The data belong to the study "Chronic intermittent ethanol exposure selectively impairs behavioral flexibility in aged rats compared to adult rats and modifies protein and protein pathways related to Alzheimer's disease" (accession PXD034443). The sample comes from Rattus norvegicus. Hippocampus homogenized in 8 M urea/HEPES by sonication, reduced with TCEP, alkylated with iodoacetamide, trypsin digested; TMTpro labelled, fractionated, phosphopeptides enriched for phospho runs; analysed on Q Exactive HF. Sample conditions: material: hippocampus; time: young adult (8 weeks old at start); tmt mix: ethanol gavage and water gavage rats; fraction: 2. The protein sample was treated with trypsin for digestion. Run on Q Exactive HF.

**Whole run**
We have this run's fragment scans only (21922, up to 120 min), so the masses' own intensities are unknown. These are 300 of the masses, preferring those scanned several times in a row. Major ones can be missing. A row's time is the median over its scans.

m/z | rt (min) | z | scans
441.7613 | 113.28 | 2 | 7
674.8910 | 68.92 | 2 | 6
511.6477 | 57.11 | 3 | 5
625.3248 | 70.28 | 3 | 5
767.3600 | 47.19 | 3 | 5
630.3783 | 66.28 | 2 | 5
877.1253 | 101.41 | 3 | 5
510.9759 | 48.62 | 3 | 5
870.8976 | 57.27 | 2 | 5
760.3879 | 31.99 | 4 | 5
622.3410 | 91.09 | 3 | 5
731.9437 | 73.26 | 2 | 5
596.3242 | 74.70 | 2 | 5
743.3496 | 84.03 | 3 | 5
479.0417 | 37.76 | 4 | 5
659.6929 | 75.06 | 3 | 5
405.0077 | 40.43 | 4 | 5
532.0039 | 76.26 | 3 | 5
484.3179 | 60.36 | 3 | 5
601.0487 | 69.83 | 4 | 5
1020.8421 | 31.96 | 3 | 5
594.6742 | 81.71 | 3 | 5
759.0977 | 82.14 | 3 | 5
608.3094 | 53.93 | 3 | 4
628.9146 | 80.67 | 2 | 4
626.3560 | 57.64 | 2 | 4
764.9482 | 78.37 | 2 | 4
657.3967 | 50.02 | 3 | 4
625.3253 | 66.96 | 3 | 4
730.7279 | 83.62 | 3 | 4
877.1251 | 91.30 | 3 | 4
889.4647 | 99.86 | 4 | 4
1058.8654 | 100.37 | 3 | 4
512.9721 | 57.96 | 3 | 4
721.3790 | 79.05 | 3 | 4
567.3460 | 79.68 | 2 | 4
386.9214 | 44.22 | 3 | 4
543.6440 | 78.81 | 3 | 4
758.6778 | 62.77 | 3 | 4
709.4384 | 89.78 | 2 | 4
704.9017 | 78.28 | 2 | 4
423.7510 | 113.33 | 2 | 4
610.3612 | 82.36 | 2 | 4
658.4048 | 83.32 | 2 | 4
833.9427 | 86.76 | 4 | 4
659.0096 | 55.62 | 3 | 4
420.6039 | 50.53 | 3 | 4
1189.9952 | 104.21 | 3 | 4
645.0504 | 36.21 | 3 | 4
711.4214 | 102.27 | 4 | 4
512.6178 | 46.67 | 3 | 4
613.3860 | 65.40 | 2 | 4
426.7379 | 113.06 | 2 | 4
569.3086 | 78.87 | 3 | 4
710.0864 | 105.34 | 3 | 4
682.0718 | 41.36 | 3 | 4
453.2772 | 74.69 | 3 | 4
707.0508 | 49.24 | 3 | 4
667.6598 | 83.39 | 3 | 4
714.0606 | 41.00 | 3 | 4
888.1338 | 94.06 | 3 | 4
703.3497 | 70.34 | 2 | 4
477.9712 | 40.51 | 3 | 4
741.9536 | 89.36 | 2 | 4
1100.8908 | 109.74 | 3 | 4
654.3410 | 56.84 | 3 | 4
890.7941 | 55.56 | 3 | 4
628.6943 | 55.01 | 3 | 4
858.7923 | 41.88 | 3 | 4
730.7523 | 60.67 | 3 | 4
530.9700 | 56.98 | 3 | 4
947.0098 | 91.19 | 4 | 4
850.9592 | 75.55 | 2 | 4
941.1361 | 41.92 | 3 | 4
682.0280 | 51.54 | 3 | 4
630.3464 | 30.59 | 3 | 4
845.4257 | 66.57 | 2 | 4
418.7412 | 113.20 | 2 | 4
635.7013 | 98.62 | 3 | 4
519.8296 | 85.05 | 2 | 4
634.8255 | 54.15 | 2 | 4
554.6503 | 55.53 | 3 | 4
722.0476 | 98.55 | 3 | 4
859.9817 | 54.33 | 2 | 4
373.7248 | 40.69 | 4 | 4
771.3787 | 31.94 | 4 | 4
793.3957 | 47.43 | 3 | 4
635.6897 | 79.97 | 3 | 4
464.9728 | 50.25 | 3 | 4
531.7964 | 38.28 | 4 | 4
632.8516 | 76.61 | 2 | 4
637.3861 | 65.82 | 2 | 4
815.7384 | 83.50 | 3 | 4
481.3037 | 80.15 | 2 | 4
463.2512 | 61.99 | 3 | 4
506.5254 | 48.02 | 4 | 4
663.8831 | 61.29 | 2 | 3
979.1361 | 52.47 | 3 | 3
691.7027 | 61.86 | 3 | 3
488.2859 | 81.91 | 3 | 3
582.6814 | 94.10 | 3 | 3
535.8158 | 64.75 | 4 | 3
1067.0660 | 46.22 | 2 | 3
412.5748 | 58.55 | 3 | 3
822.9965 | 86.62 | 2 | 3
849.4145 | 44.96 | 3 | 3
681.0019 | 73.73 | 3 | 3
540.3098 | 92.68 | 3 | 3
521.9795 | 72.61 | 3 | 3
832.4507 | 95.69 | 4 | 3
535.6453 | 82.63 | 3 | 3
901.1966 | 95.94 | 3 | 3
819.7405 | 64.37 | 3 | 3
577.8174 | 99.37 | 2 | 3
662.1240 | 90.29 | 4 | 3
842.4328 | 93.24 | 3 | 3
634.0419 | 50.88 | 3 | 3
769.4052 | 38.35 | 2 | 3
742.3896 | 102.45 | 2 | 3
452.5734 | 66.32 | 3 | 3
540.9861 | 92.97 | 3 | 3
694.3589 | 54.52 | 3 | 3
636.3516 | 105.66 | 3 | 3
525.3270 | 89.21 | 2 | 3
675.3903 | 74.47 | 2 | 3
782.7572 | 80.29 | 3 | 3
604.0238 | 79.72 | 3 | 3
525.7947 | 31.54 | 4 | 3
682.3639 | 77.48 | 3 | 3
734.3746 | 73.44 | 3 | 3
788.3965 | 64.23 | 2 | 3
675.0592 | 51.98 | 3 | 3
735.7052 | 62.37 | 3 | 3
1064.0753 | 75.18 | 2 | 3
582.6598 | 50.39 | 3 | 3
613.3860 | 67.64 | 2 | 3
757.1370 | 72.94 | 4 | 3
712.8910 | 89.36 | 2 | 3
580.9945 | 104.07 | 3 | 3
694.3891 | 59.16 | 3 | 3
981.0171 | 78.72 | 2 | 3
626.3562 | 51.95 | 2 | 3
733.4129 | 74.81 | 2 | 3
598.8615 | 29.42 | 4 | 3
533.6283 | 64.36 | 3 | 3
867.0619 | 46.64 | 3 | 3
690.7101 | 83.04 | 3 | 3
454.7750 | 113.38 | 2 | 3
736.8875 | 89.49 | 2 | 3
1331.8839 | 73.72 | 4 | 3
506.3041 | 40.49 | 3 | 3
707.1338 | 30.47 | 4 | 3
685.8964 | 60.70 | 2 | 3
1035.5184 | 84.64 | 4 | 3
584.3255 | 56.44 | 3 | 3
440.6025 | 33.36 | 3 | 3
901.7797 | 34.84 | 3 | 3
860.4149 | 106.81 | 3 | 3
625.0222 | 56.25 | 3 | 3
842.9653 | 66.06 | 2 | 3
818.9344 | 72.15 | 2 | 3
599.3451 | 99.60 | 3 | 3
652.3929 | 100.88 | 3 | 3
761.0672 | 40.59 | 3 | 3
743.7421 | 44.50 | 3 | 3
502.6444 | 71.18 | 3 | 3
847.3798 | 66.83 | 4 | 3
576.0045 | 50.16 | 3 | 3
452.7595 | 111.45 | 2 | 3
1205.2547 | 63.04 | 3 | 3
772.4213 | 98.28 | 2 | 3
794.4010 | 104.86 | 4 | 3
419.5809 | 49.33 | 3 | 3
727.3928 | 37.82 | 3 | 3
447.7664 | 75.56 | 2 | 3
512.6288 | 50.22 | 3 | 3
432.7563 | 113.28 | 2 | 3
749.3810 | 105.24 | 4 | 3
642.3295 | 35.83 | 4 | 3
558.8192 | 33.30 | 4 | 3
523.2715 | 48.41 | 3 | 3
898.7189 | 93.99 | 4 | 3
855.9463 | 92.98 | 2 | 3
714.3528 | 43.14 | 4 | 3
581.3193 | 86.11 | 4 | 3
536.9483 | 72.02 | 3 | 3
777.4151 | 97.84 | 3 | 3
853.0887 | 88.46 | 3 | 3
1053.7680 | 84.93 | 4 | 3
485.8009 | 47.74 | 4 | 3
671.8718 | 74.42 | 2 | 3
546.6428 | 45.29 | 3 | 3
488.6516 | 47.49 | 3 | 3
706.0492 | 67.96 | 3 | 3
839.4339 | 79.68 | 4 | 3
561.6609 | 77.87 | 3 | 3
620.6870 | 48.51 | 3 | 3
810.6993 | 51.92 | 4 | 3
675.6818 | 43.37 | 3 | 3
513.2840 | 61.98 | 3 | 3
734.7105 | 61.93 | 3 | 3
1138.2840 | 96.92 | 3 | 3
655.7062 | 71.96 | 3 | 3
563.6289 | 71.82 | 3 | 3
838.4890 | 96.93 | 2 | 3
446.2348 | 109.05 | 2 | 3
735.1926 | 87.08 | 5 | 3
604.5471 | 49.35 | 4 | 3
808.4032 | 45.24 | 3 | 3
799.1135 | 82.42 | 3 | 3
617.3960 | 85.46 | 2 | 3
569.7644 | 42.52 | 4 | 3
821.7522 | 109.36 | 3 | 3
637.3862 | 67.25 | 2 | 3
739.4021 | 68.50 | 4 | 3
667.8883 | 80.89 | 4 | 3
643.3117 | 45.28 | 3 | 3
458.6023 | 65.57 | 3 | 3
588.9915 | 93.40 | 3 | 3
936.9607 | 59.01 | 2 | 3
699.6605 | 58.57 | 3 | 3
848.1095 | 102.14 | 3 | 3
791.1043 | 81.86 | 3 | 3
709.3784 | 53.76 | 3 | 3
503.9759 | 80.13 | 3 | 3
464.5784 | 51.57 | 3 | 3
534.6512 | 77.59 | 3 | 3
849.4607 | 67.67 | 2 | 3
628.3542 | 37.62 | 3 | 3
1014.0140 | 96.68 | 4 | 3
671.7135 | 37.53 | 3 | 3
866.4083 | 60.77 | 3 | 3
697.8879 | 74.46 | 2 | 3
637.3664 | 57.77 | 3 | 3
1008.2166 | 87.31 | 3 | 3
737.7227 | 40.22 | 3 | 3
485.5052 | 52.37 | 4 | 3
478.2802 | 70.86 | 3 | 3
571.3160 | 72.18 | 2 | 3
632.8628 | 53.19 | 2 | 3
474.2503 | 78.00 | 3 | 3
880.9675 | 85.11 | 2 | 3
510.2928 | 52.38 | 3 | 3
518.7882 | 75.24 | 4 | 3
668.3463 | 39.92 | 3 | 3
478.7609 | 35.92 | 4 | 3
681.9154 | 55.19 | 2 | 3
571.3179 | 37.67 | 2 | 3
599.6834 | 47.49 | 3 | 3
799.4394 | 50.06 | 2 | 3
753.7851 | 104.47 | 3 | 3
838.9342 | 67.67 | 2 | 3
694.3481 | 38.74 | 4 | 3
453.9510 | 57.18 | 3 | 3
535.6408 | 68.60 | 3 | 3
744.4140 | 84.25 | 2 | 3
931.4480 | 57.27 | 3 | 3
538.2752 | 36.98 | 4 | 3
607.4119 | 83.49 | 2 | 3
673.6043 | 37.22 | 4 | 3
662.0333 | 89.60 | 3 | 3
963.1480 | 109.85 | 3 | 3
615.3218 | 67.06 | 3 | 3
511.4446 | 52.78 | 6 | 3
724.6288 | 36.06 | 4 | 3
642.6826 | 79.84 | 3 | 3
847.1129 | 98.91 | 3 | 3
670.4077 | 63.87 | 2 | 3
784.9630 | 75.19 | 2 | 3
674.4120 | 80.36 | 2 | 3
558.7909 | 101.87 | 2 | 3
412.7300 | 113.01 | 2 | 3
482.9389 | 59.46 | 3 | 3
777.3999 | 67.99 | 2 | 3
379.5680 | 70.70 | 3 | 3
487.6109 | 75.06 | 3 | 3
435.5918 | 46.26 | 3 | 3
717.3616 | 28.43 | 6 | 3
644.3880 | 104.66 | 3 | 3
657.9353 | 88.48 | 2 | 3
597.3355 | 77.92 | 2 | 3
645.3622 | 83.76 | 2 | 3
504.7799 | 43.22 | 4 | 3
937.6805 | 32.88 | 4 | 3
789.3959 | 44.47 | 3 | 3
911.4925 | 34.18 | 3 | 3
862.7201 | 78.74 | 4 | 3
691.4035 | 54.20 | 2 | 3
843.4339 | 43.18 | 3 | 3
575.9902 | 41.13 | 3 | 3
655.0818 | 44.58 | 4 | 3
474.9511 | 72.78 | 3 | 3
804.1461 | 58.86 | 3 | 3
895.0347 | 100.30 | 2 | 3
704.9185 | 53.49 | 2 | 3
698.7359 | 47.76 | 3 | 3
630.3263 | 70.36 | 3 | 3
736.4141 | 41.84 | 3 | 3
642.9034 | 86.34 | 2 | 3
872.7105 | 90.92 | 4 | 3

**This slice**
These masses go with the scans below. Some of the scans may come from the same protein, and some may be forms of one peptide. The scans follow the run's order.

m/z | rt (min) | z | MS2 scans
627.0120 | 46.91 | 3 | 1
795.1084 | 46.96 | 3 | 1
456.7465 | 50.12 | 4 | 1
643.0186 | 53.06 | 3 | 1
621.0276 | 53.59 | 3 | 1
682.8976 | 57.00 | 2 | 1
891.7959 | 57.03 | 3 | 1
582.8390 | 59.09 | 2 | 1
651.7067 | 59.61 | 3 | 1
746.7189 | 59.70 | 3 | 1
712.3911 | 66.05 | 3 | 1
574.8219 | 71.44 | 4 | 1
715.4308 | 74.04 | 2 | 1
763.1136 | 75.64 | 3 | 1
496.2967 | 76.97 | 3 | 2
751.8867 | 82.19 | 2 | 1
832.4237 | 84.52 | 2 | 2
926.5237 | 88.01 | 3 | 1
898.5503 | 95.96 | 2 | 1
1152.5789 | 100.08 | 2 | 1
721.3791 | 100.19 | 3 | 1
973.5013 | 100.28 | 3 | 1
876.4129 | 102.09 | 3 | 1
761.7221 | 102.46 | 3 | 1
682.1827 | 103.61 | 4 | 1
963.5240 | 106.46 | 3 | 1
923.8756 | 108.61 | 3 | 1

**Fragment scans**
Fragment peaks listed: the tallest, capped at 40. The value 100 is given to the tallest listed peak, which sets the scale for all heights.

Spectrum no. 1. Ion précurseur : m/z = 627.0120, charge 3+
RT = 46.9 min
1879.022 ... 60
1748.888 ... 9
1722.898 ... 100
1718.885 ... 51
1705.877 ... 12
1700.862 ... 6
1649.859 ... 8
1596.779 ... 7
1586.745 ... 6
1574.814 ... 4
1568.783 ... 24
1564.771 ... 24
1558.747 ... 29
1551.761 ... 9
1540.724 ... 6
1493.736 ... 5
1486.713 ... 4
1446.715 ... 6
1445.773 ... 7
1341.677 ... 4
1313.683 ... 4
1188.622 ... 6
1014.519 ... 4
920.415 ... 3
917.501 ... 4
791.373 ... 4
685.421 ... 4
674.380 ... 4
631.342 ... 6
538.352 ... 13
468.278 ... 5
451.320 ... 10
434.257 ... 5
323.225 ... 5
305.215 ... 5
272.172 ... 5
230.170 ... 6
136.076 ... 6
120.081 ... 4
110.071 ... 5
Peak annotations:
- immonium F, 120.081
- immonium Y, 136.076
- cleaved tag, 305.215
- b1, 434.257
- y1, 451.320
- y2, 538.352
- b3-NH3, 674.380
- y3, 685.421
- b5, 917.501
- b7-NH3, 1014.519
- y8, 1188.622
- a9, 1313.683
- b9, 1341.677
- y10, 1445.773
- p, 1879.022
Candidate: (tmtpro)-ETRPEGGYFSK(tmtpro) [probable, 90%]
Protein: Paralemmin A kinase anchor protein (Pakap, A0A8I6A5A3)

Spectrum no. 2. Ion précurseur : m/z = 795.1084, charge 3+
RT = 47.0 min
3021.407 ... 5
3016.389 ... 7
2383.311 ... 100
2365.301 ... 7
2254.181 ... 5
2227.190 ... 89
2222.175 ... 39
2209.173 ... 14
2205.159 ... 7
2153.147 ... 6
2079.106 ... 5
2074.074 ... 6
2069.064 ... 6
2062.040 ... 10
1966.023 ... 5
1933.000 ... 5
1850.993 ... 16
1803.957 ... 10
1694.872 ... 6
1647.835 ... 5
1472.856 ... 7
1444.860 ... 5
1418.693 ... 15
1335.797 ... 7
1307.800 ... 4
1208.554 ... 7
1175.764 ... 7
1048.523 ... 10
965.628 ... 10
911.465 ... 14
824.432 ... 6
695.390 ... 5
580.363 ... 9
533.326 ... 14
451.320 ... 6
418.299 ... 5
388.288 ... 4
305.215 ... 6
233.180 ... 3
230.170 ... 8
Peak annotations:
- cleaved tag, 305.215
- b1, 418.299
- y1, 451.320
- b2, 533.326
- y2, 580.363
- y3, 695.390
- y4, 824.432
- y5, 911.465
- b3, 965.628
- y6, 1048.523
- b5, 1175.764
- y7, 1208.554
- a6, 1307.800
- b6, 1335.797
- y9, 1418.693
- a7, 1444.860
- b7, 1472.856
- b10, 1803.957
- y10, 1850.993
- b11, 1933.000
- y11, 1966.023
- p, 2383.311
Candidate: (tmtpro)-IDK(tmtpro)PLC(cam)HSEDEK(tmtpro) [secure, 99%]
Protein: Stromal interaction molecule 1 (Stim1, P84903)

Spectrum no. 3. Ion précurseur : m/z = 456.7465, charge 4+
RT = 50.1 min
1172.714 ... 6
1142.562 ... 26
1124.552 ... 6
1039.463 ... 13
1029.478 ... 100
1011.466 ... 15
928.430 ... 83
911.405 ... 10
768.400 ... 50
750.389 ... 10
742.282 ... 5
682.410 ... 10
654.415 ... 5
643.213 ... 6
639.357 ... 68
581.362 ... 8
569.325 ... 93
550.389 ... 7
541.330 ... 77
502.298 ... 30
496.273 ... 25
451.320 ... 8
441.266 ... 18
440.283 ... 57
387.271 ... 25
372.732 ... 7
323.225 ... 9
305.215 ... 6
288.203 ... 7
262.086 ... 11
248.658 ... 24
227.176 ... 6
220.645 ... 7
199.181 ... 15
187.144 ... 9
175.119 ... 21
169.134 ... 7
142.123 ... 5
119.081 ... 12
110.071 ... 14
Peak annotations:
- immonium H, 110.071
- y1, 175.119
- int(IL-CO), 199.181
- int(IL), 227.176
- int(TC(cam)), 262.086
- y2, 288.203
- cleaved tag, 305.215
- y3, 387.271
- y4, 502.298
- a2, 541.330
- b2, 569.325
- y5, 639.357
- a3, 654.415
- b3, 682.410
- y6-H2O, 750.389
- y6, 768.400
- y7-NH3, 911.405
- y7, 928.430
- y8-H2O, 1011.466
- y8, 1029.478
- y9-H2O, 1124.552
- y9, 1142.562
Candidate: (tmtpro)-TYILTC(cam)EHDVLR [secure, 99%]
Protein: Neutral cholesterol ester hydrolase 1 (Nceh1, B2GV54)

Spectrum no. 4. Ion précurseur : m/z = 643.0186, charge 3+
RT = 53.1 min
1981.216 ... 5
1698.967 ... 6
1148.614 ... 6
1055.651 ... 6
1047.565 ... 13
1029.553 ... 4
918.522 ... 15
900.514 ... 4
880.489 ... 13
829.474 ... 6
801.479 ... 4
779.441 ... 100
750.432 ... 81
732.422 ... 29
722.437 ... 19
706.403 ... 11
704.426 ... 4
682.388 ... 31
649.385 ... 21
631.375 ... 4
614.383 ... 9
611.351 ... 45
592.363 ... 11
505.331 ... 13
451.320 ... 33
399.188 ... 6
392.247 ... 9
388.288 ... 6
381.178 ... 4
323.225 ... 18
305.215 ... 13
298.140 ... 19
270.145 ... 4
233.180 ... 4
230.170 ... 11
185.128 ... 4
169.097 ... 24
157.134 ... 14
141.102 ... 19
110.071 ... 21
Peak annotations:
- int(PA-CO), 141.102
- int(PA), 169.097
- int(TPA), 270.145
- int(PAE), 298.140
- cleaved tag, 305.215
- b1, 392.247
- int(TPAE), 399.188
- y1, 451.320
- b2, 505.331
- b3, 592.363
- y2, 611.351
- b4-H2O, 631.375
- b4, 649.385
- y3, 682.388
- a5, 722.437
- b5-H2O, 732.422
- b5, 750.432
- y4, 779.441
- b6-H2O, 829.474
- y5, 880.489
- b7-H2O, 900.514
- b7, 918.522
- b8-H2O, 1029.553
- b8, 1047.565
- b9, 1148.614
Candidate: (tmtpro)-SISGTPAETPAC(cam)K(tmtpro) [secure, 99%]
Protein: HECT domain E3 ubiquitin protein ligase 4 (Hectd4, A0A8I5ZZM0)

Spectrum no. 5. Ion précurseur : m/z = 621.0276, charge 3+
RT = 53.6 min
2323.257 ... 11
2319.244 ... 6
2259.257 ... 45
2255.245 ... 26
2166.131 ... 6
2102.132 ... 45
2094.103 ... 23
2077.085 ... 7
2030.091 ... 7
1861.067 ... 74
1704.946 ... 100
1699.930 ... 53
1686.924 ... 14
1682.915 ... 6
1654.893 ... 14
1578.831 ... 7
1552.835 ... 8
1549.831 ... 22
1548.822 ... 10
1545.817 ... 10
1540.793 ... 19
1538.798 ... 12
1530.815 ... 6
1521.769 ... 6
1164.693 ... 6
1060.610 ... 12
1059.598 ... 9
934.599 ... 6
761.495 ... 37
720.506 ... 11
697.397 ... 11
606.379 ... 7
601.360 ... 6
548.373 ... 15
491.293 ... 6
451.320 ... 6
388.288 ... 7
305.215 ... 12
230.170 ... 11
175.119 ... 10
Peak annotations:
- y1, 175.119
- cleaved tag, 305.215
- y3, 720.506
- y5, 934.599
- y7, 1164.693
- p, 1861.067
Candidate: (tmtpro)-TYQTEVDK(tmtpro)LR [probable, 90%]
Protein: CAP-Gly domain-containing linker protein 2 (Clip2, O55156)

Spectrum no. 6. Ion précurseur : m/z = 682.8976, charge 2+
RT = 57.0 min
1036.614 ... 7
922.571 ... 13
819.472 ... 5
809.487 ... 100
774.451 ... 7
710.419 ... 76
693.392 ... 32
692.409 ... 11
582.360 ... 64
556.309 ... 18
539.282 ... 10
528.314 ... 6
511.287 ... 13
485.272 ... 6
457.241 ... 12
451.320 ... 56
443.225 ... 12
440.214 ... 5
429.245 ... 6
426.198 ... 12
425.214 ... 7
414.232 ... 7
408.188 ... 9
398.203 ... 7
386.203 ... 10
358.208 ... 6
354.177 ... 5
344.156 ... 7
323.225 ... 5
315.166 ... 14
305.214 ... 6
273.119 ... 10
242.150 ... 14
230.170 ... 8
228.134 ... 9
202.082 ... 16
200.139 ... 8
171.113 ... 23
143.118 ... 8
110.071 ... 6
Peak annotations:
- a2, 143.118
- b2, 171.113
- int(NI-CO), 200.139
- int(SN), 202.082
- int(NI), 228.134
- b3, 242.150
- int(ASN), 273.119
- cleaved tag, 305.214
- int(SNI), 315.166
- int(AASN), 344.156
- int(ASNI), 386.203
- int(SNIV), 414.232
- b5-H2O, 425.214
- b5-NH3, 426.198
- b5, 443.225
- y1, 451.320
- a6, 528.314
- b6-NH3, 539.282
- b6, 556.309
- y2, 582.360
- y3-H2O, 692.409
- y3-NH3, 693.392
- y3, 710.419
- y4, 809.487
- y5, 922.571
- y6, 1036.614
Candidate: VAASNIVQMK(tmtpro) [secure, 99%]
Protein: Proteasome subunit beta type-2 (Psmb2, P40307)

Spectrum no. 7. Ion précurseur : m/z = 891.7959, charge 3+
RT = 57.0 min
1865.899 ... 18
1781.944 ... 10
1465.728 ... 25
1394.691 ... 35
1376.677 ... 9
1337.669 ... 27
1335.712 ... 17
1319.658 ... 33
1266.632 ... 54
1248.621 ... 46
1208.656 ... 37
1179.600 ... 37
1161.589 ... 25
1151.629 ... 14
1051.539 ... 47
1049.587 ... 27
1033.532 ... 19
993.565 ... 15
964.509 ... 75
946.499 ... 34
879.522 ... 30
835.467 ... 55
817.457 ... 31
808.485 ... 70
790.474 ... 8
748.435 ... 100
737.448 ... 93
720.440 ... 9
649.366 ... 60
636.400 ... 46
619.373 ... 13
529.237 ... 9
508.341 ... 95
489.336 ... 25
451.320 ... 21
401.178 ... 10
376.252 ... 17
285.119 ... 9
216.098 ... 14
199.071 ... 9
Peak annotations:
- int(SQ), 216.098
- b1, 376.252
- y1, 451.320
- b2, 489.336
- y2, 508.341
- y3-NH3, 619.373
- y3, 636.400
- b3, 649.366
- a4, 720.440
- y4, 737.448
- b4, 748.435
- y5-H2O, 790.474
- y5, 808.485
- b5-H2O, 817.457
- b5, 835.467
- y6, 879.522
- b6-H2O, 946.499
- b6, 964.509
- y7, 993.565
- b7-H2O, 1033.532
- b7, 1051.539
- y9, 1151.629
- b8-H2O, 1161.589
- b8, 1179.600
- y10, 1208.656
- b9-H2O, 1248.621
- b9, 1266.632
- b10-H2O, 1319.658
- b10, 1337.669
- b11-H2O, 1376.677
- b11, 1394.691
- b12, 1465.728
- b17, 1865.899
Candidate: (tmtpro)-ALC(cam)VSESQSAGAGTGNAATQGK(tmtpro) [secure, 99%]
Protein: Paralemmin A kinase anchor protein (Pakap, A0A8I6A5A3)

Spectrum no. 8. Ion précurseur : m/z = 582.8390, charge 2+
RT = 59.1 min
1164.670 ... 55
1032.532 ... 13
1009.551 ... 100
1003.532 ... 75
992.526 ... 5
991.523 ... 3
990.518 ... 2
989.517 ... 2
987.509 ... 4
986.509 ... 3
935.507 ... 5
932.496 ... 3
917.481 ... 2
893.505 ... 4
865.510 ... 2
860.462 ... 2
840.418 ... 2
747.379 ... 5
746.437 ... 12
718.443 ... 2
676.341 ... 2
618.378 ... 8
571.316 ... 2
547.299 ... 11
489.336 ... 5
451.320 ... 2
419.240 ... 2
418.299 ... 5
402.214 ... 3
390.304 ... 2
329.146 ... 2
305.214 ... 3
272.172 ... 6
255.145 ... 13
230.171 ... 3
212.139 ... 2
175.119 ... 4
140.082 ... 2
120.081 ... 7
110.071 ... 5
Peak annotations:
- immonium F, 120.081
- y1, 175.119
- y2-NH3, 255.145
- y2, 272.172
- cleaved tag, 305.214
- int(AEQ), 329.146
- a1, 390.304
- y3-NH3, 402.214
- b1, 418.299
- y3, 419.240
- b2, 489.336
- y4, 547.299
- b3, 618.378
- y5, 676.341
- a4, 718.443
- b4, 746.437
- y6, 747.379
- a5, 865.510
- b5, 893.505
- p, 1164.670
Candidate: (tmtpro)-LAEQFPR [secure, 99%]
Protein: Transcription factor BTF3 (Btf3l4, A0ABK0LKW9)

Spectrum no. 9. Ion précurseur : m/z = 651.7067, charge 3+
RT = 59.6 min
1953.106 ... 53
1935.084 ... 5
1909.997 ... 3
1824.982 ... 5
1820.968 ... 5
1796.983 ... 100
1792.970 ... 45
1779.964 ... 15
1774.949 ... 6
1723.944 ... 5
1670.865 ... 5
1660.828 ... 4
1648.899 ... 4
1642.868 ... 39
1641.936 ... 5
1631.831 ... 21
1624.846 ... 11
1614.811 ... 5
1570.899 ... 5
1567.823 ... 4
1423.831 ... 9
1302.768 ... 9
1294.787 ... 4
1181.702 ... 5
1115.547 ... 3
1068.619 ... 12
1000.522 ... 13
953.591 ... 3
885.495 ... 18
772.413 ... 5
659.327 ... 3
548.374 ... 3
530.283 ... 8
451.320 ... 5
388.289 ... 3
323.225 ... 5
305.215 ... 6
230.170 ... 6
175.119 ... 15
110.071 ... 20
Peak annotations:
- immonium H, 110.071
- y1, 175.119
- cleaved tag, 305.215
- y4, 530.283
- y5, 659.327
- y6, 772.413
- y7, 885.495
- b3, 953.591
- y8, 1000.522
- b4, 1068.619
- y9, 1115.547
- b5, 1181.702
- b6, 1294.787
- b7, 1423.831
- b8, 1570.899
- b9, 1641.936
- p, 1953.106
Candidate: (tmtpro)-TK(tmtpro)DDIIEFAHR [secure, 99%]
Protein: Protein disulfide-isomerase TMX3 (Tmx3, M0R402)

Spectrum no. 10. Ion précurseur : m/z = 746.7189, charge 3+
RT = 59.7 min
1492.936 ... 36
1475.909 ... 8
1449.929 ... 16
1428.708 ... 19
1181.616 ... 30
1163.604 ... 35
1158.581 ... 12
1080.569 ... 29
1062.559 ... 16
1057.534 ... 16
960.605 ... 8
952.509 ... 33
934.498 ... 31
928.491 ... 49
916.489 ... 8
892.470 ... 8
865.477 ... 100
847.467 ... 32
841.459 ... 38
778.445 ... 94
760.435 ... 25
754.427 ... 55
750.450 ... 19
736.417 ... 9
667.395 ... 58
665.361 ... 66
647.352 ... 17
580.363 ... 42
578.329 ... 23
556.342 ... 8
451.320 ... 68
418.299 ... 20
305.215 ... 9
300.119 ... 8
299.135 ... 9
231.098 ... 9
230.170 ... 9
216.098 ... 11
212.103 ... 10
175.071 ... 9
Peak annotations:
- int(SS), 175.071
- int(SQ), 216.098
- int(TE), 231.098
- cleaved tag, 305.215
- b1, 418.299
- y1, 451.320
- b2, 578.329
- y2, 580.363
- b3-H2O, 647.352
- b3, 665.361
- y3, 667.395
- y4-H2O, 736.417
- a4, 750.450
- y4, 754.427
- b4-H2O, 760.435
- b4, 778.445
- y5, 841.459
- b5-H2O, 847.467
- b5, 865.477
- y6, 928.491
- b6-H2O, 934.498
- b6, 952.509
- y7, 1057.534
- b7-H2O, 1062.559
- b7, 1080.569
- y8, 1158.581
- b8-H2O, 1163.604
- b8, 1181.616
Candidate: (tmtpro)-LC(cam)SLSSQTESSSSEK(tmtpro) [secure, 99%]
Protein: HECT domain E3 ubiquitin protein ligase 4 (Hectd4, A0A8I5ZZM0)

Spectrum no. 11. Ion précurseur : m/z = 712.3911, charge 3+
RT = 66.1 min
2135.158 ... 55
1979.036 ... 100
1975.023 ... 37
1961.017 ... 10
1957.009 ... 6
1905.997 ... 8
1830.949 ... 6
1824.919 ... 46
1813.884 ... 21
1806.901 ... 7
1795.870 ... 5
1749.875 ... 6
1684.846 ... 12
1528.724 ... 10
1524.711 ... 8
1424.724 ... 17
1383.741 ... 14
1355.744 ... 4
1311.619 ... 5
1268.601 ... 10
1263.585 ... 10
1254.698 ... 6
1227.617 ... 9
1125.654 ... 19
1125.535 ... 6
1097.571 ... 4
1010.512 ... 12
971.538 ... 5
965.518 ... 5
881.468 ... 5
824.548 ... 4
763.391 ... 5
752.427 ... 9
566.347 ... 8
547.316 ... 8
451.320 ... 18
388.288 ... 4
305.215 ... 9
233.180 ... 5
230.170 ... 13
Peak annotations:
- cleaved tag, 305.215
- y1, 451.320
- y2, 566.347
- y3, 752.427
- b2, 824.548
- y4, 881.468
- y5, 1010.512
- y6, 1125.535
- b4, 1125.654
- b5, 1254.698
- y7, 1311.619
- a6, 1355.744
- b6, 1383.741
- b8, 1684.846
- p, 2135.158
Candidate: (tmtpro)-SK(tmtpro)WDEEWDK(tmtpro) [secure, 99%]
Protein: Clathrin interactor 1 (Clint1, A0A0G2JW94)

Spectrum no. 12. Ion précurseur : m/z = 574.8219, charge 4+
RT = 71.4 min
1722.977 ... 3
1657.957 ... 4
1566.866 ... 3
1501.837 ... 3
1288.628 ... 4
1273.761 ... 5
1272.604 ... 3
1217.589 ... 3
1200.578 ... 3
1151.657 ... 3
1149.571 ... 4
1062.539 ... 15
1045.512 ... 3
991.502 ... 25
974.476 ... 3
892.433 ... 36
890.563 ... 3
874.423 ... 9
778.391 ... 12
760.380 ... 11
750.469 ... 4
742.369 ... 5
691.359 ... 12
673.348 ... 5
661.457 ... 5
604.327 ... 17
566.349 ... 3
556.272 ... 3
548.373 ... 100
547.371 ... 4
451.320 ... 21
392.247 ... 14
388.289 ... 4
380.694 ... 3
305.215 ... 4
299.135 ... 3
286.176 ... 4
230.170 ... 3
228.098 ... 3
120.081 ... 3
Peak annotations:
- int(TAL), 286.176
- cleaved tag, 305.215
- b1, 392.247
- y1, 451.320
- y2, 548.373
- b3, 604.327
- y3, 661.457
- b4-H2O, 673.348
- b4, 691.359
- b5-H2O, 760.380
- b5, 778.391
- b6-H2O, 874.423
- y6, 890.563
- b6, 892.433
- b7-NH3, 974.476
- b7, 991.502
- b8-NH3, 1045.512
- b8, 1062.539
- b9, 1149.571
Candidate: (tmtpro)-SPDSSNVASSAVGTALPK(tmtpro) [secure, 99%]
Protein: HECT domain E3 ubiquitin protein ligase 4 (Hectd4, A0A8I5ZZM0)

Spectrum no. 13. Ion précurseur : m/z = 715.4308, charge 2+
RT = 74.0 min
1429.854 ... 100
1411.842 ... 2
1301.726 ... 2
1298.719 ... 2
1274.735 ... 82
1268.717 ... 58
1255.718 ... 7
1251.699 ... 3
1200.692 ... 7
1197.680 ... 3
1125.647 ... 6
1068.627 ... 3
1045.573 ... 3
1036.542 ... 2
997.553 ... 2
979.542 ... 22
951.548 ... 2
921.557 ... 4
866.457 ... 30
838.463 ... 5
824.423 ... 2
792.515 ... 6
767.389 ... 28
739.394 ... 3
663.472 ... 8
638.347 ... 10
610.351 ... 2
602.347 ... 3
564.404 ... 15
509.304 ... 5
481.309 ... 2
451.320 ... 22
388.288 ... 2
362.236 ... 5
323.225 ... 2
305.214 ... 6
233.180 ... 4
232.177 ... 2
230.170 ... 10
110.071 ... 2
Peak annotations:
- cleaved tag, 305.214
- b1, 362.236
- y1, 451.320
- a2, 481.309
- b2, 509.304
- y2, 564.404
- a3, 610.351
- b3, 638.347
- y3, 663.472
- a4, 739.394
- b4, 767.389
- y4, 792.515
- a5, 838.463
- b5, 866.457
- y5, 921.557
- a6, 951.548
- b6, 979.542
- y6, 1068.627
- p, 1429.854
Candidate: (tmtpro)-GFEEVIK(tmtpro) [secure, 99%]
Protein: Mitochondrial import receptor subunit TOM70 (Tomm70, Q75Q39)

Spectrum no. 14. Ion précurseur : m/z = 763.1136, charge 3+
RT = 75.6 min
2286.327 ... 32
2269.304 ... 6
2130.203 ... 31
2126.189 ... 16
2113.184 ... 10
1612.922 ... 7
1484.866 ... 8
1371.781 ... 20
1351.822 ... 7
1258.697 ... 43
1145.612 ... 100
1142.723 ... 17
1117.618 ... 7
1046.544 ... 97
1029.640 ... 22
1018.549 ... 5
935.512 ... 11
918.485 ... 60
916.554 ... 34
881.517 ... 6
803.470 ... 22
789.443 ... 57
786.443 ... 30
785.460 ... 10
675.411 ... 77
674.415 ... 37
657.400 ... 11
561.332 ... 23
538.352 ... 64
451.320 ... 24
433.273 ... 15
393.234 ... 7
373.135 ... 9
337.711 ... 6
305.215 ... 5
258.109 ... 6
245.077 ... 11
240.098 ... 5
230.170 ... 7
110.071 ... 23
Peak annotations:
- immonium H, 110.071
- int(EQ-H2O), 240.098
- int(DE), 245.077
- int(EQ), 258.109
- cleaved tag, 305.215
- int(DEQ), 373.135
- y4-H2O++, 393.234
- b1, 433.273
- y1, 451.320
- y2, 538.352
- b2, 561.332
- y3-H2O, 657.400
- b3, 674.415
- y3, 675.411
- y4-H2O, 785.460
- y4-NH3, 786.443
- b4, 789.443
- y4, 803.470
- y5, 916.554
- b5, 918.485
- a6, 1018.549
- y6, 1029.640
- b6, 1046.544
- a7, 1117.618
- y7, 1142.723
- b7, 1145.612
- b8, 1258.697
- b9, 1371.781
- b10, 1484.866
- b11, 1612.922
Candidate: (tmtpro)-QQLDEQVLLLQHSK(tmtpro) [secure, 99%]
Protein: Paralemmin A kinase anchor protein (Pakap, A0A8I6A5A3)

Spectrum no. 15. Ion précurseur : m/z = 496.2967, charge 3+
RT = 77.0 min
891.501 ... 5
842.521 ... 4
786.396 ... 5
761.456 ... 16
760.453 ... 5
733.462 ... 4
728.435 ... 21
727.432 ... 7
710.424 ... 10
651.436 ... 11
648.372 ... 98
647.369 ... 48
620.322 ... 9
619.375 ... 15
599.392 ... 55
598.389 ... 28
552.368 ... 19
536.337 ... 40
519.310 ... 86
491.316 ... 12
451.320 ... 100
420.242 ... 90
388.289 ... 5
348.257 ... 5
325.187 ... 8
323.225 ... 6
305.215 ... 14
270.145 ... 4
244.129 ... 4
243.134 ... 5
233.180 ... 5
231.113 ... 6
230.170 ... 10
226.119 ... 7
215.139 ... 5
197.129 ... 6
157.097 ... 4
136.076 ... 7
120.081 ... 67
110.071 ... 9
Peak annotations:
- immonium F, 120.081
- int(LE-CO), 215.139
- int(LE), 243.134
- cleaved tag, 305.215
- b1, 420.242
- y1, 451.320
- a2, 491.316
- b2, 519.310
- y2, 598.389
- a3, 619.375
- b3, 647.369
- y3, 727.432
- b4, 760.453
Candidate: (tmtpro)-DVQLEFK(tmtpro) [secure, 99%]
Protein: Tectonin beta-propeller repeat-containing protein 1 (Tecpr1, Q3ZBA0)

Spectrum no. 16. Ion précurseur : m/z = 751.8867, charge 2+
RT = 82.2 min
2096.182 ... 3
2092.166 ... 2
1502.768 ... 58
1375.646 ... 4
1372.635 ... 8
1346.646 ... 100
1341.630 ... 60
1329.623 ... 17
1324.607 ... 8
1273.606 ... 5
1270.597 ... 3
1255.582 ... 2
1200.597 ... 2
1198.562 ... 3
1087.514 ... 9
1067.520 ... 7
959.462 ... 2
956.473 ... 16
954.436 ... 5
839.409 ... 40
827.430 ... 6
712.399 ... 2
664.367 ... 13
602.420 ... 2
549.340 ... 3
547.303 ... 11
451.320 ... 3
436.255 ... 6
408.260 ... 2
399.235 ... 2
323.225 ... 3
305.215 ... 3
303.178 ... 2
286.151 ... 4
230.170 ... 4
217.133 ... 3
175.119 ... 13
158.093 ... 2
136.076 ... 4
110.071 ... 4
Peak annotations:
- immonium Y, 136.076
- y1-NH3, 158.093
- y1, 175.119
- y2-NH3, 286.151
- y2, 303.178
- cleaved tag, 305.215
- y3-NH3, 399.235
- a1, 408.260
- b1, 436.255
- y4, 547.303
- b2, 549.340
- b3, 664.367
- b4, 827.430
- y6, 839.409
- y7, 954.436
- b5, 956.473
- y8, 1067.520
- b6, 1087.514
- b7, 1200.597
- p, 1502.768
Candidate: (tmtpro)-MLDYEMLQR [secure, 99%]
Protein: CAP-Gly domain-containing linker protein 2 (Clip2, O55156)

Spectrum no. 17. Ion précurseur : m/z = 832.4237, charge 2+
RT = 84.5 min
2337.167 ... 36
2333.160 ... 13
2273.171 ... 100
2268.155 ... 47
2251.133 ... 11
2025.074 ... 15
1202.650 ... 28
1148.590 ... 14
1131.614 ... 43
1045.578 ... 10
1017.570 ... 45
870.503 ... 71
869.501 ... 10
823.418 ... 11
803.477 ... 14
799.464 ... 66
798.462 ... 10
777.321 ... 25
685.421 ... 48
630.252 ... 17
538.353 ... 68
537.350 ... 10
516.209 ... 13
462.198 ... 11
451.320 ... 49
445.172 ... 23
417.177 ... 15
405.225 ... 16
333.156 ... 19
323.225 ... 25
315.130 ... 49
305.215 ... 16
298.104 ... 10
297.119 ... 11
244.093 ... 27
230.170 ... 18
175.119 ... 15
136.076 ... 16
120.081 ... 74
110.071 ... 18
Peak annotations:
- immonium F, 120.081
- b2, 244.093
- b3-H2O, 297.119
- b3-NH3, 298.104
- cleaved tag, 305.215
- b3, 315.130
- int(FAN), 333.156
- b4-NH3, 445.172
- y1, 451.320
- b4, 462.198
- b5-NH3, 516.209
- y2, 538.353
- b6-NH3, 630.252
- y3, 685.421
- b7-NH3, 777.321
- y4, 799.464
- p-H2O++, 823.418
- y5, 870.503
- y6, 1017.570
- y7, 1131.614
- y8, 1202.650
Candidate: QDAFANFANFSK(tmtpro) [secure, 99%]
Protein: Clathrin interactor 1 (Clint1, A0A0G2JW94)

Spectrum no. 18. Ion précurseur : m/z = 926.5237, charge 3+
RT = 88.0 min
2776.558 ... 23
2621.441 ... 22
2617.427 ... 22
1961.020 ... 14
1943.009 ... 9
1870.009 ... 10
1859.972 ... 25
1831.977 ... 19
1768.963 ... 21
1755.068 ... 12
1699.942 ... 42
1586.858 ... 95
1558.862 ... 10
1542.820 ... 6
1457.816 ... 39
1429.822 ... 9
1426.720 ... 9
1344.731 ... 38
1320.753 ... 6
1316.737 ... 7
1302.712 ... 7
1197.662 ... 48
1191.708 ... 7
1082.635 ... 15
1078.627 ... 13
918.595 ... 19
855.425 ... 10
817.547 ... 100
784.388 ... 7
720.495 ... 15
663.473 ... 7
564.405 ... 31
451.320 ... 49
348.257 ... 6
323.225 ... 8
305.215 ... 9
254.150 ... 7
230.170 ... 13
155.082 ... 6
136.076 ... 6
Peak annotations:
- int(PG), 155.082
- int(PGV), 254.150
- cleaved tag, 305.215
- y1, 451.320
- y2, 564.405
- y3, 663.473
- y4, 720.495
- y5, 817.547
- y6, 918.595
- y7, 1078.627
- b4, 1082.635
- y8, 1191.708
- b5, 1197.662
- a6, 1316.737
- y9, 1320.753
- b6, 1344.731
- a7, 1429.822
- b7, 1457.816
- a8, 1558.862
- b8, 1586.858
- b9, 1699.942
- a10, 1831.977
- b10, 1859.972
- b11-H2O, 1943.009
- b11, 1961.020
Candidate: (tmtpro)-TEK(tmtpro)DDFIELC(cam)TPGVIK(tmtpro) [secure, 99%]
Protein: Glucocorticoid receptor (Nr3c1, P06536)

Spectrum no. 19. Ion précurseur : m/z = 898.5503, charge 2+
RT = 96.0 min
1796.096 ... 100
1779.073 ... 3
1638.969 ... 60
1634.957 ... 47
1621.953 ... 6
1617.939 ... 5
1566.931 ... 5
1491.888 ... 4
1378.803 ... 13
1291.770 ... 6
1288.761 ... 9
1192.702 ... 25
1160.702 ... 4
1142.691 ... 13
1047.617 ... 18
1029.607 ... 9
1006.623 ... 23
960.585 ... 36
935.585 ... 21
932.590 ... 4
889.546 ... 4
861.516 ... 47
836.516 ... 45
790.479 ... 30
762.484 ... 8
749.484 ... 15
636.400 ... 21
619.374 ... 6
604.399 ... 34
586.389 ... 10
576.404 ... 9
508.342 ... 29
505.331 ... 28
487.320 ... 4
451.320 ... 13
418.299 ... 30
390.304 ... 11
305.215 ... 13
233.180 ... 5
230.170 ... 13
Peak annotations:
- cleaved tag, 305.215
- a1, 390.304
- b1, 418.299
- y1, 451.320
- b2-H2O, 487.320
- b2, 505.331
- y2, 508.342
- a3, 576.404
- b3-H2O, 586.389
- b3, 604.399
- y3-NH3, 619.374
- y3, 636.400
- y4, 749.484
- a4, 762.484
- b4, 790.479
- y5, 836.516
- b5, 861.516
- p-H2O++, 889.546
- a6, 932.590
- y6, 935.585
- b6, 960.585
- y7, 1006.623
- b7-H2O, 1029.607
- b7, 1047.617
- b8-H2O, 1142.691
- b8, 1160.702
- y8, 1192.702
- b9, 1288.761
- y9, 1291.770
- y10, 1378.803
- p, 1796.096
Candidate: (tmtpro)-LSVWAVSLQGK(tmtpro) [secure, 99%]
Protein: Tectonin beta-propeller repeat-containing protein 1 (Tecpr1, Q3ZBA0)

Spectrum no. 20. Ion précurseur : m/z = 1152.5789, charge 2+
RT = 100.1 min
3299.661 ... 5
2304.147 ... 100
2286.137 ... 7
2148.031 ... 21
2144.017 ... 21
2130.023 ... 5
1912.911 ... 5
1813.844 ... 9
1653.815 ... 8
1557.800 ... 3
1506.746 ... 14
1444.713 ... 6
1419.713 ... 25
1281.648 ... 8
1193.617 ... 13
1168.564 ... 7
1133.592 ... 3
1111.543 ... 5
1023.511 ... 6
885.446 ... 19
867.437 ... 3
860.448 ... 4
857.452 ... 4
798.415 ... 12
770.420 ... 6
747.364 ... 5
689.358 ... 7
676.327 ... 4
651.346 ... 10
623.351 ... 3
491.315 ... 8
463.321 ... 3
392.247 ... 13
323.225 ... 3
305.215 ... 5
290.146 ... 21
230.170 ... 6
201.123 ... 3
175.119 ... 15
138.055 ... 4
Peak annotations:
- y1, 175.119
- int(TV), 201.123
- y2, 290.146
- cleaved tag, 305.215
- b1, 392.247
- a2, 463.321
- b2, 491.315
- a3, 623.351
- b3, 651.346
- y6, 676.327
- y7, 747.364
- a4, 770.420
- b4, 798.415
- a5, 857.452
- y8, 860.448
- b5-H2O, 867.437
- b5, 885.446
- y9, 1023.511
- b7, 1111.543
- b8, 1168.564
- y11, 1193.617
- b9, 1281.648
- y13, 1419.713
- b10, 1444.713
- y14, 1506.746
- b11, 1557.800
- y15, 1653.815
- y16, 1813.844
- y17, 1912.911
- b17, 2130.023
- p, 2304.147
Candidate: (tmtpro)-SVC(cam)FSPEGLYLATVADDR [secure, 99%]
Protein: WD repeat and SOCS box-containing protein 2 (Wsb2, Q66HE3)

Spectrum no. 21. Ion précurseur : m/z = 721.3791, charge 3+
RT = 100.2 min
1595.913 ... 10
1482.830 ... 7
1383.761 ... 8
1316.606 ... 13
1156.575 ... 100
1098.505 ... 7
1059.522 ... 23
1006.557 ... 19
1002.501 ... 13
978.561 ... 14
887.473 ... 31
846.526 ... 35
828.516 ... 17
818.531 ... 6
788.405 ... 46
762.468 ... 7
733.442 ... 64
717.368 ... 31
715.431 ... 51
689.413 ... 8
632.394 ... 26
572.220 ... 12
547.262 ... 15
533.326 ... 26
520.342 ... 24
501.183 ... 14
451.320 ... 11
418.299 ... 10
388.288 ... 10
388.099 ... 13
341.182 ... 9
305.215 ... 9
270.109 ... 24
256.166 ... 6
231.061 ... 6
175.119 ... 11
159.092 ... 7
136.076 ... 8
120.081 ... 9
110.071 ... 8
Peak annotations:
- immonium W, 159.092
- y1, 175.119
- int(PGD), 270.109
- cleaved tag, 305.215
- b1, 418.299
- b2, 533.326
- y4, 547.262
- b3, 632.394
- b4-H2O, 715.431
- y6, 717.368
- b4, 733.442
- y7, 788.405
- a5, 818.531
- b5-H2O, 828.516
- b5, 846.526
- y8, 887.473
- a6, 978.561
- y9, 1002.501
- b6, 1006.557
- y10, 1059.522
- y11, 1156.575
- y12, 1316.606
Candidate: (tmtpro)-LDVTLC(cam)PGDVAGIGWER [secure, 99%]
Protein: HECT domain E3 ubiquitin protein ligase 4 (Hectd4, A0A8I5ZZM0)

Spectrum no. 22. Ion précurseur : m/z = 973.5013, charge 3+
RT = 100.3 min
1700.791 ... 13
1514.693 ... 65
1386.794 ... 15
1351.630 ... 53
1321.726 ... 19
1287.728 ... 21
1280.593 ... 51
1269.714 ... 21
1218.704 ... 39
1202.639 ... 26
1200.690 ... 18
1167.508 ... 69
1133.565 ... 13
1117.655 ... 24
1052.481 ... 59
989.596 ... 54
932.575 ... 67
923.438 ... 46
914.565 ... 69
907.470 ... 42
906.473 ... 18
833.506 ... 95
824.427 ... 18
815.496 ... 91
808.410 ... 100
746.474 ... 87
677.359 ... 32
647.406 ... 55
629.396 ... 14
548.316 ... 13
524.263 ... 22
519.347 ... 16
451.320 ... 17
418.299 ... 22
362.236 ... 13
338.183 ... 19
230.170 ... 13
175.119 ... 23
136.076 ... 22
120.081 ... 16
Peak annotations:
- immonium Y, 136.076
- y1, 175.119
- y2, 338.183
- b1, 418.299
- b2, 519.347
- y3, 524.263
- b3-H2O, 629.396
- b3, 647.406
- b4, 746.474
- y6, 808.410
- b5-H2O, 815.496
- b5, 833.506
- b6-H2O, 914.565
- y7, 923.438
- b6, 932.575
- b7, 989.596
- y8, 1052.481
- b8, 1117.655
- y9, 1167.508
- b9-H2O, 1200.690
- b9, 1218.704
- y10, 1280.593
- b10-H2O, 1287.728
- y11, 1351.630
- b11-H2O, 1386.794
- y12, 1514.693
- y14, 1700.791
Candidate: (tmtpro)-LTQVSVGQTSVYALDEN(deam)GNLWYR [secure, 98%]
Protein: Tectonin beta-propeller repeat-containing protein 1 (Tecpr1, Q3ZBA0)

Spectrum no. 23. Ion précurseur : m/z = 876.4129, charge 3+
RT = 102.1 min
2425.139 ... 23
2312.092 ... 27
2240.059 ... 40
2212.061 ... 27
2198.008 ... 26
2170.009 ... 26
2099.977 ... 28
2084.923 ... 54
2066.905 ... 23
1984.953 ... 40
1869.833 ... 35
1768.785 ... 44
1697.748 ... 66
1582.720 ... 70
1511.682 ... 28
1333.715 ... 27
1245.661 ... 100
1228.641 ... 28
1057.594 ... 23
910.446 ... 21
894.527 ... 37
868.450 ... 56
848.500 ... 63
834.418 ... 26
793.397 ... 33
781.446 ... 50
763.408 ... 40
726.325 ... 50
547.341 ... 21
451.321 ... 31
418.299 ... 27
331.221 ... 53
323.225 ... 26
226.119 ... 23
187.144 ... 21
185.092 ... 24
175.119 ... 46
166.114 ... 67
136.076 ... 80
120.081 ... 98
Peak annotations: -
Candidate: no confident match

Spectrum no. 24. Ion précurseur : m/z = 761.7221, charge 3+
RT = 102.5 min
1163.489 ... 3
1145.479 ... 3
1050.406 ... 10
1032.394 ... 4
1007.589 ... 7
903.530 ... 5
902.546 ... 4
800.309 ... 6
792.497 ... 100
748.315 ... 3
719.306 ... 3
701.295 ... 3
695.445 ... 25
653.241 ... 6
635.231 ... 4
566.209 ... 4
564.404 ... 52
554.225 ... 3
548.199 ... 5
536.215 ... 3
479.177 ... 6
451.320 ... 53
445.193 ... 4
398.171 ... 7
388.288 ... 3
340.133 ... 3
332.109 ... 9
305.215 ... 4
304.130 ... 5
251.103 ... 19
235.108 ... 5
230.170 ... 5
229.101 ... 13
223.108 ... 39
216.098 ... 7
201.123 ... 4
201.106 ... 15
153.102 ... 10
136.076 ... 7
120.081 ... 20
Peak annotations:
- immonium F, 120.081
- immonium Y, 136.076
- int(PM-CO), 201.106
- int(IS), 201.123
- int(SQ), 216.098
- a2, 223.108
- int(PM), 229.101
- int(FS), 235.108
- b2, 251.103
- cleaved tag, 305.215
- int(TDD), 332.109
- b3, 398.171
- int(TDDI), 445.193
- y1, 451.320
- int(FTDD), 479.177
- b5-H2O, 554.225
- y2, 564.404
- y3, 695.445
- b6-H2O, 701.295
- b6, 719.306
- y4, 792.497
- y5-NH3, 903.530
- y6, 1007.589
- b9-H2O, 1032.394
- b9, 1050.406
- b10-H2O, 1145.479
- b10, 1163.489
Candidate: SYFSSFTDDIISQPMLK(tmtpro) [secure, 99%]
Protein: Mitochondrial import receptor subunit TOM70 (Tomm70, Q75Q39)

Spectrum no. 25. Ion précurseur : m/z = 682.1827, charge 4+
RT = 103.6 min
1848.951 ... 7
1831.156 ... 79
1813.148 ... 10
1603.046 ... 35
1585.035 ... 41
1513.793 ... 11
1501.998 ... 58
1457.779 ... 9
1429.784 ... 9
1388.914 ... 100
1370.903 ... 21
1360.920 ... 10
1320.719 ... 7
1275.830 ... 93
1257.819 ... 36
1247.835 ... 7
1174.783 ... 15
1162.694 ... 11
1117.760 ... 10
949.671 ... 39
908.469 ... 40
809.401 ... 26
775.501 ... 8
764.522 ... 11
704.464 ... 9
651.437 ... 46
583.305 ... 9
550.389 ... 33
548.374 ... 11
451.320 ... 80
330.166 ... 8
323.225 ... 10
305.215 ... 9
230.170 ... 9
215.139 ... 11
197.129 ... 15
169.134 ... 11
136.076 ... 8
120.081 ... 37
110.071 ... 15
Peak annotations:
- int(TI-H2O), 197.129
- int(TI), 215.139
- cleaved tag, 305.215
- int(TLD), 330.166
- y1, 451.320
- y2, 550.389
- y3, 651.437
- y4, 764.522
- b3, 949.671
- b5, 1117.760
- b6, 1174.783
- a7, 1247.835
- b7-H2O, 1257.819
- b7, 1275.830
- a8, 1360.920
- b8-H2O, 1370.903
- b8, 1388.914
- b9, 1501.998
- b10-H2O, 1585.035
- b10, 1603.046
- b12-H2O, 1813.148
- b12, 1831.156
Candidate: (tmtpro)-VK(tmtpro)IPAGTILTLDMLTVK(tmtpro) [secure, 99%]
Protein: N-acetylneuraminate-9-phosphate synthase (Nans, A0A8I6GKW3)

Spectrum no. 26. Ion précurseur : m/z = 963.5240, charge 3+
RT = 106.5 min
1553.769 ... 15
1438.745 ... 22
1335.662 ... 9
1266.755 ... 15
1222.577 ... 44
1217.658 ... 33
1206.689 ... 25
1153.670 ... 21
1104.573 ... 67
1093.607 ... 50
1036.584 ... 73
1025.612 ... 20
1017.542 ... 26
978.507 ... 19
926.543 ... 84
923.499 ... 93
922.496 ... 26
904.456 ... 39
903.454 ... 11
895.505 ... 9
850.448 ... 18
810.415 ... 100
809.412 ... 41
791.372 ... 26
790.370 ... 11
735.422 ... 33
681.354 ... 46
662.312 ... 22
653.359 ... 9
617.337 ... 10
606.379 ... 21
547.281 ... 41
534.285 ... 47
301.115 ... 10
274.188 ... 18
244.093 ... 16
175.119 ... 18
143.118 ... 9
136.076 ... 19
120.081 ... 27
Peak annotations:
- y1, 175.119
- b3, 606.379
- y6, 617.337
- b4, 735.422
- b5, 850.448
- y9, 926.543
- b6, 978.507
- y10, 1025.612
- y11, 1153.670
- b8, 1222.577
- y12, 1266.755
- b9, 1335.662
Candidate: (tmtpro)-TSIEDQDELSSLLQVPLVAGTVNR [secure, 99%]
Protein: Eukaryotic translation initiation factor 6 (Eif6, Q3KRD8)

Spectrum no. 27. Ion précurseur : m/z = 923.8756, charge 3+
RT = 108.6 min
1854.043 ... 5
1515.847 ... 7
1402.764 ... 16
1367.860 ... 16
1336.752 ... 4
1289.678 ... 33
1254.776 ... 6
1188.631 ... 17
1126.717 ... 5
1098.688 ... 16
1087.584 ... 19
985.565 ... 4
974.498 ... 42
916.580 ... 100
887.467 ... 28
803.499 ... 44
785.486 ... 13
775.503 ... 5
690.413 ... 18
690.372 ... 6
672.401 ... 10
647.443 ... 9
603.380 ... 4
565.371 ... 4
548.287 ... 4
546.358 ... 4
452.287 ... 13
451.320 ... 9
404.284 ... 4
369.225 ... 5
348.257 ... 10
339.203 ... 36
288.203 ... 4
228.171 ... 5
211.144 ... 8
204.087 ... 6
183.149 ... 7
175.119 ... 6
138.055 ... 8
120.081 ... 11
Peak annotations:
- y1, 175.119
- int(IP-CO), 183.149
- int(IP), 211.144
- y2, 288.203
- int(PLQ), 339.203
- a1, 348.257
- int(IPLQ), 452.287
- b3, 546.358
- y4, 548.287
- int(PLQLL), 565.371
- b4, 603.380
- b5-H2O, 672.401
- b5, 690.413
- a6, 775.503
- b6-H2O, 785.486
- b6, 803.499
- y7, 887.467
- b7, 916.580
- y8, 974.498
- y9, 1087.584
- b9, 1126.717
- y10, 1188.631
- b10, 1254.776
- y11, 1289.678
- b11, 1367.860
- y12, 1402.764
- y13, 1515.847
- y16, 1854.043
Candidate: (tmtpro)-AGLGSIIPLQLLTTLSPLEMELR [secure, 99%]
Protein: HECT domain E3 ubiquitin protein ligase 4 (Hectd4, A0A8I5ZZM0)

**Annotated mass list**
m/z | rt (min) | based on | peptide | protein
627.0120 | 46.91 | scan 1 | (tmtpro)-ETRPEGGYFSK(tmtpro) | Pakap
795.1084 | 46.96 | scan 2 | (tmtpro)-IDK(tmtpro)PLC(cam)HSEDEK(tmtpro) | Stim1
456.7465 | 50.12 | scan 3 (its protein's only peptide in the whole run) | (tmtpro)-TYILTC(cam)EHDVLR | Nceh1 (rests on one peptide)
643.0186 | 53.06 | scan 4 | (tmtpro)-SISGTPAETPAC(cam)K(tmtpro) | Hectd4
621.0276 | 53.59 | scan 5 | (tmtpro)-TYQTEVDK(tmtpro)LR | Clip2
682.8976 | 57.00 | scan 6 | VAASNIVQMK(tmtpro) | Psmb2
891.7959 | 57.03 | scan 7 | (tmtpro)-ALC(cam)VSESQSAGAGTGNAATQGK(tmtpro) | Pakap
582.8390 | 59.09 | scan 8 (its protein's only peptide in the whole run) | (tmtpro)-LAEQFPR | Btf3l4 (rests on one peptide)
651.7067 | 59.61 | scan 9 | (tmtpro)-TK(tmtpro)DDIIEFAHR | Tmx3
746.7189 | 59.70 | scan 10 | (tmtpro)-LC(cam)SLSSQTESSSSEK(tmtpro) | Hectd4
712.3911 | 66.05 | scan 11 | (tmtpro)-SK(tmtpro)WDEEWDK(tmtpro) | Clint1
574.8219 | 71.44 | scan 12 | (tmtpro)-SPDSSNVASSAVGTALPK(tmtpro) | Hectd4
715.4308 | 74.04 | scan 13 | (tmtpro)-GFEEVIK(tmtpro) | Tomm70
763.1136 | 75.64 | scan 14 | (tmtpro)-QQLDEQVLLLQHSK(tmtpro) | Pakap
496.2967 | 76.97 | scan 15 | (tmtpro)-DVQLEFK(tmtpro) | Tecpr1
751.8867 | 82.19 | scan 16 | (tmtpro)-MLDYEMLQR | Clip2
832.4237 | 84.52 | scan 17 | QDAFANFANFSK(tmtpro) | Clint1
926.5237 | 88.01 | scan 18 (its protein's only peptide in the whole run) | (tmtpro)-TEK(tmtpro)DDFIELC(cam)TPGVIK(tmtpro) | Nr3c1 (rests on one peptide)
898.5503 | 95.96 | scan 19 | (tmtpro)-LSVWAVSLQGK(tmtpro) | Tecpr1
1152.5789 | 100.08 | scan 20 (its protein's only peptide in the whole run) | (tmtpro)-SVC(cam)FSPEGLYLATVADDR | Wsb2 (rests on one peptide)
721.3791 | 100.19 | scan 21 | (tmtpro)-LDVTLC(cam)PGDVAGIGWER | Hectd4
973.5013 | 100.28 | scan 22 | (tmtpro)-LTQVSVGQTSVYALDEN(deam)GNLWYR | Tecpr1
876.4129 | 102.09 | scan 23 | no label | -
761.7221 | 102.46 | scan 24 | SYFSSFTDDIISQPMLK(tmtpro) | Tomm70
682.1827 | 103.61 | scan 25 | (tmtpro)-VK(tmtpro)IPAGTILTLDMLTVK(tmtpro) | Nans
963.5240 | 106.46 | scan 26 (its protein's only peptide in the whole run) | (tmtpro)-TSIEDQDELSSLLQVPLVAGTVNR | Eif6 (rests on one peptide)
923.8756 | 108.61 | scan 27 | (tmtpro)-AGLGSIIPLQLLTTLSPLEMELR | Hectd4

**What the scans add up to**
- Scans 1, 7 and 14: 3 peptides of Paralemmin A kinase anchor protein (Pakap, A0A8I6A5A3). These scans cover residues 31-44, 833-854 and 1112-1122 of its 1299 residues.
- Scans 4, 10, 12, 21 and 27: 5 peptides of HECT domain E3 ubiquitin protein ligase 4 (Hectd4, A0A8I5ZZM0). These scans cover residues 1579-1591, 1809-1823, 2571-2587, 2853-2870 and 4352-4374 of its 4506 residues.
- Scans 5 and 16: 2 peptides of CAP-Gly domain-containing linker protein 2 (Clip2, O55156). These scans cover residues 574-583 and 763-771 of its 1046 residues.
- Scans 11 and 17: 2 peptides of Clathrin interactor 1 (Clint1, A0A0G2JW94). These scans cover residues 182-190 and 612-623 of its 623 residues.
- Scans 13 and 24: 2 peptides of Mitochondrial import receptor subunit TOM70 (Tomm70, Q75Q39). These scans cover residues 261-277 and 466-472 of its 610 residues.
- Scans 15, 19 and 22: 3 peptides of Tectonin beta-propeller repeat-containing protein 1 (Tecpr1, Q3ZBA0). These scans cover residues 30-36, 209-219 and 1041-1063 of its 1166 residues.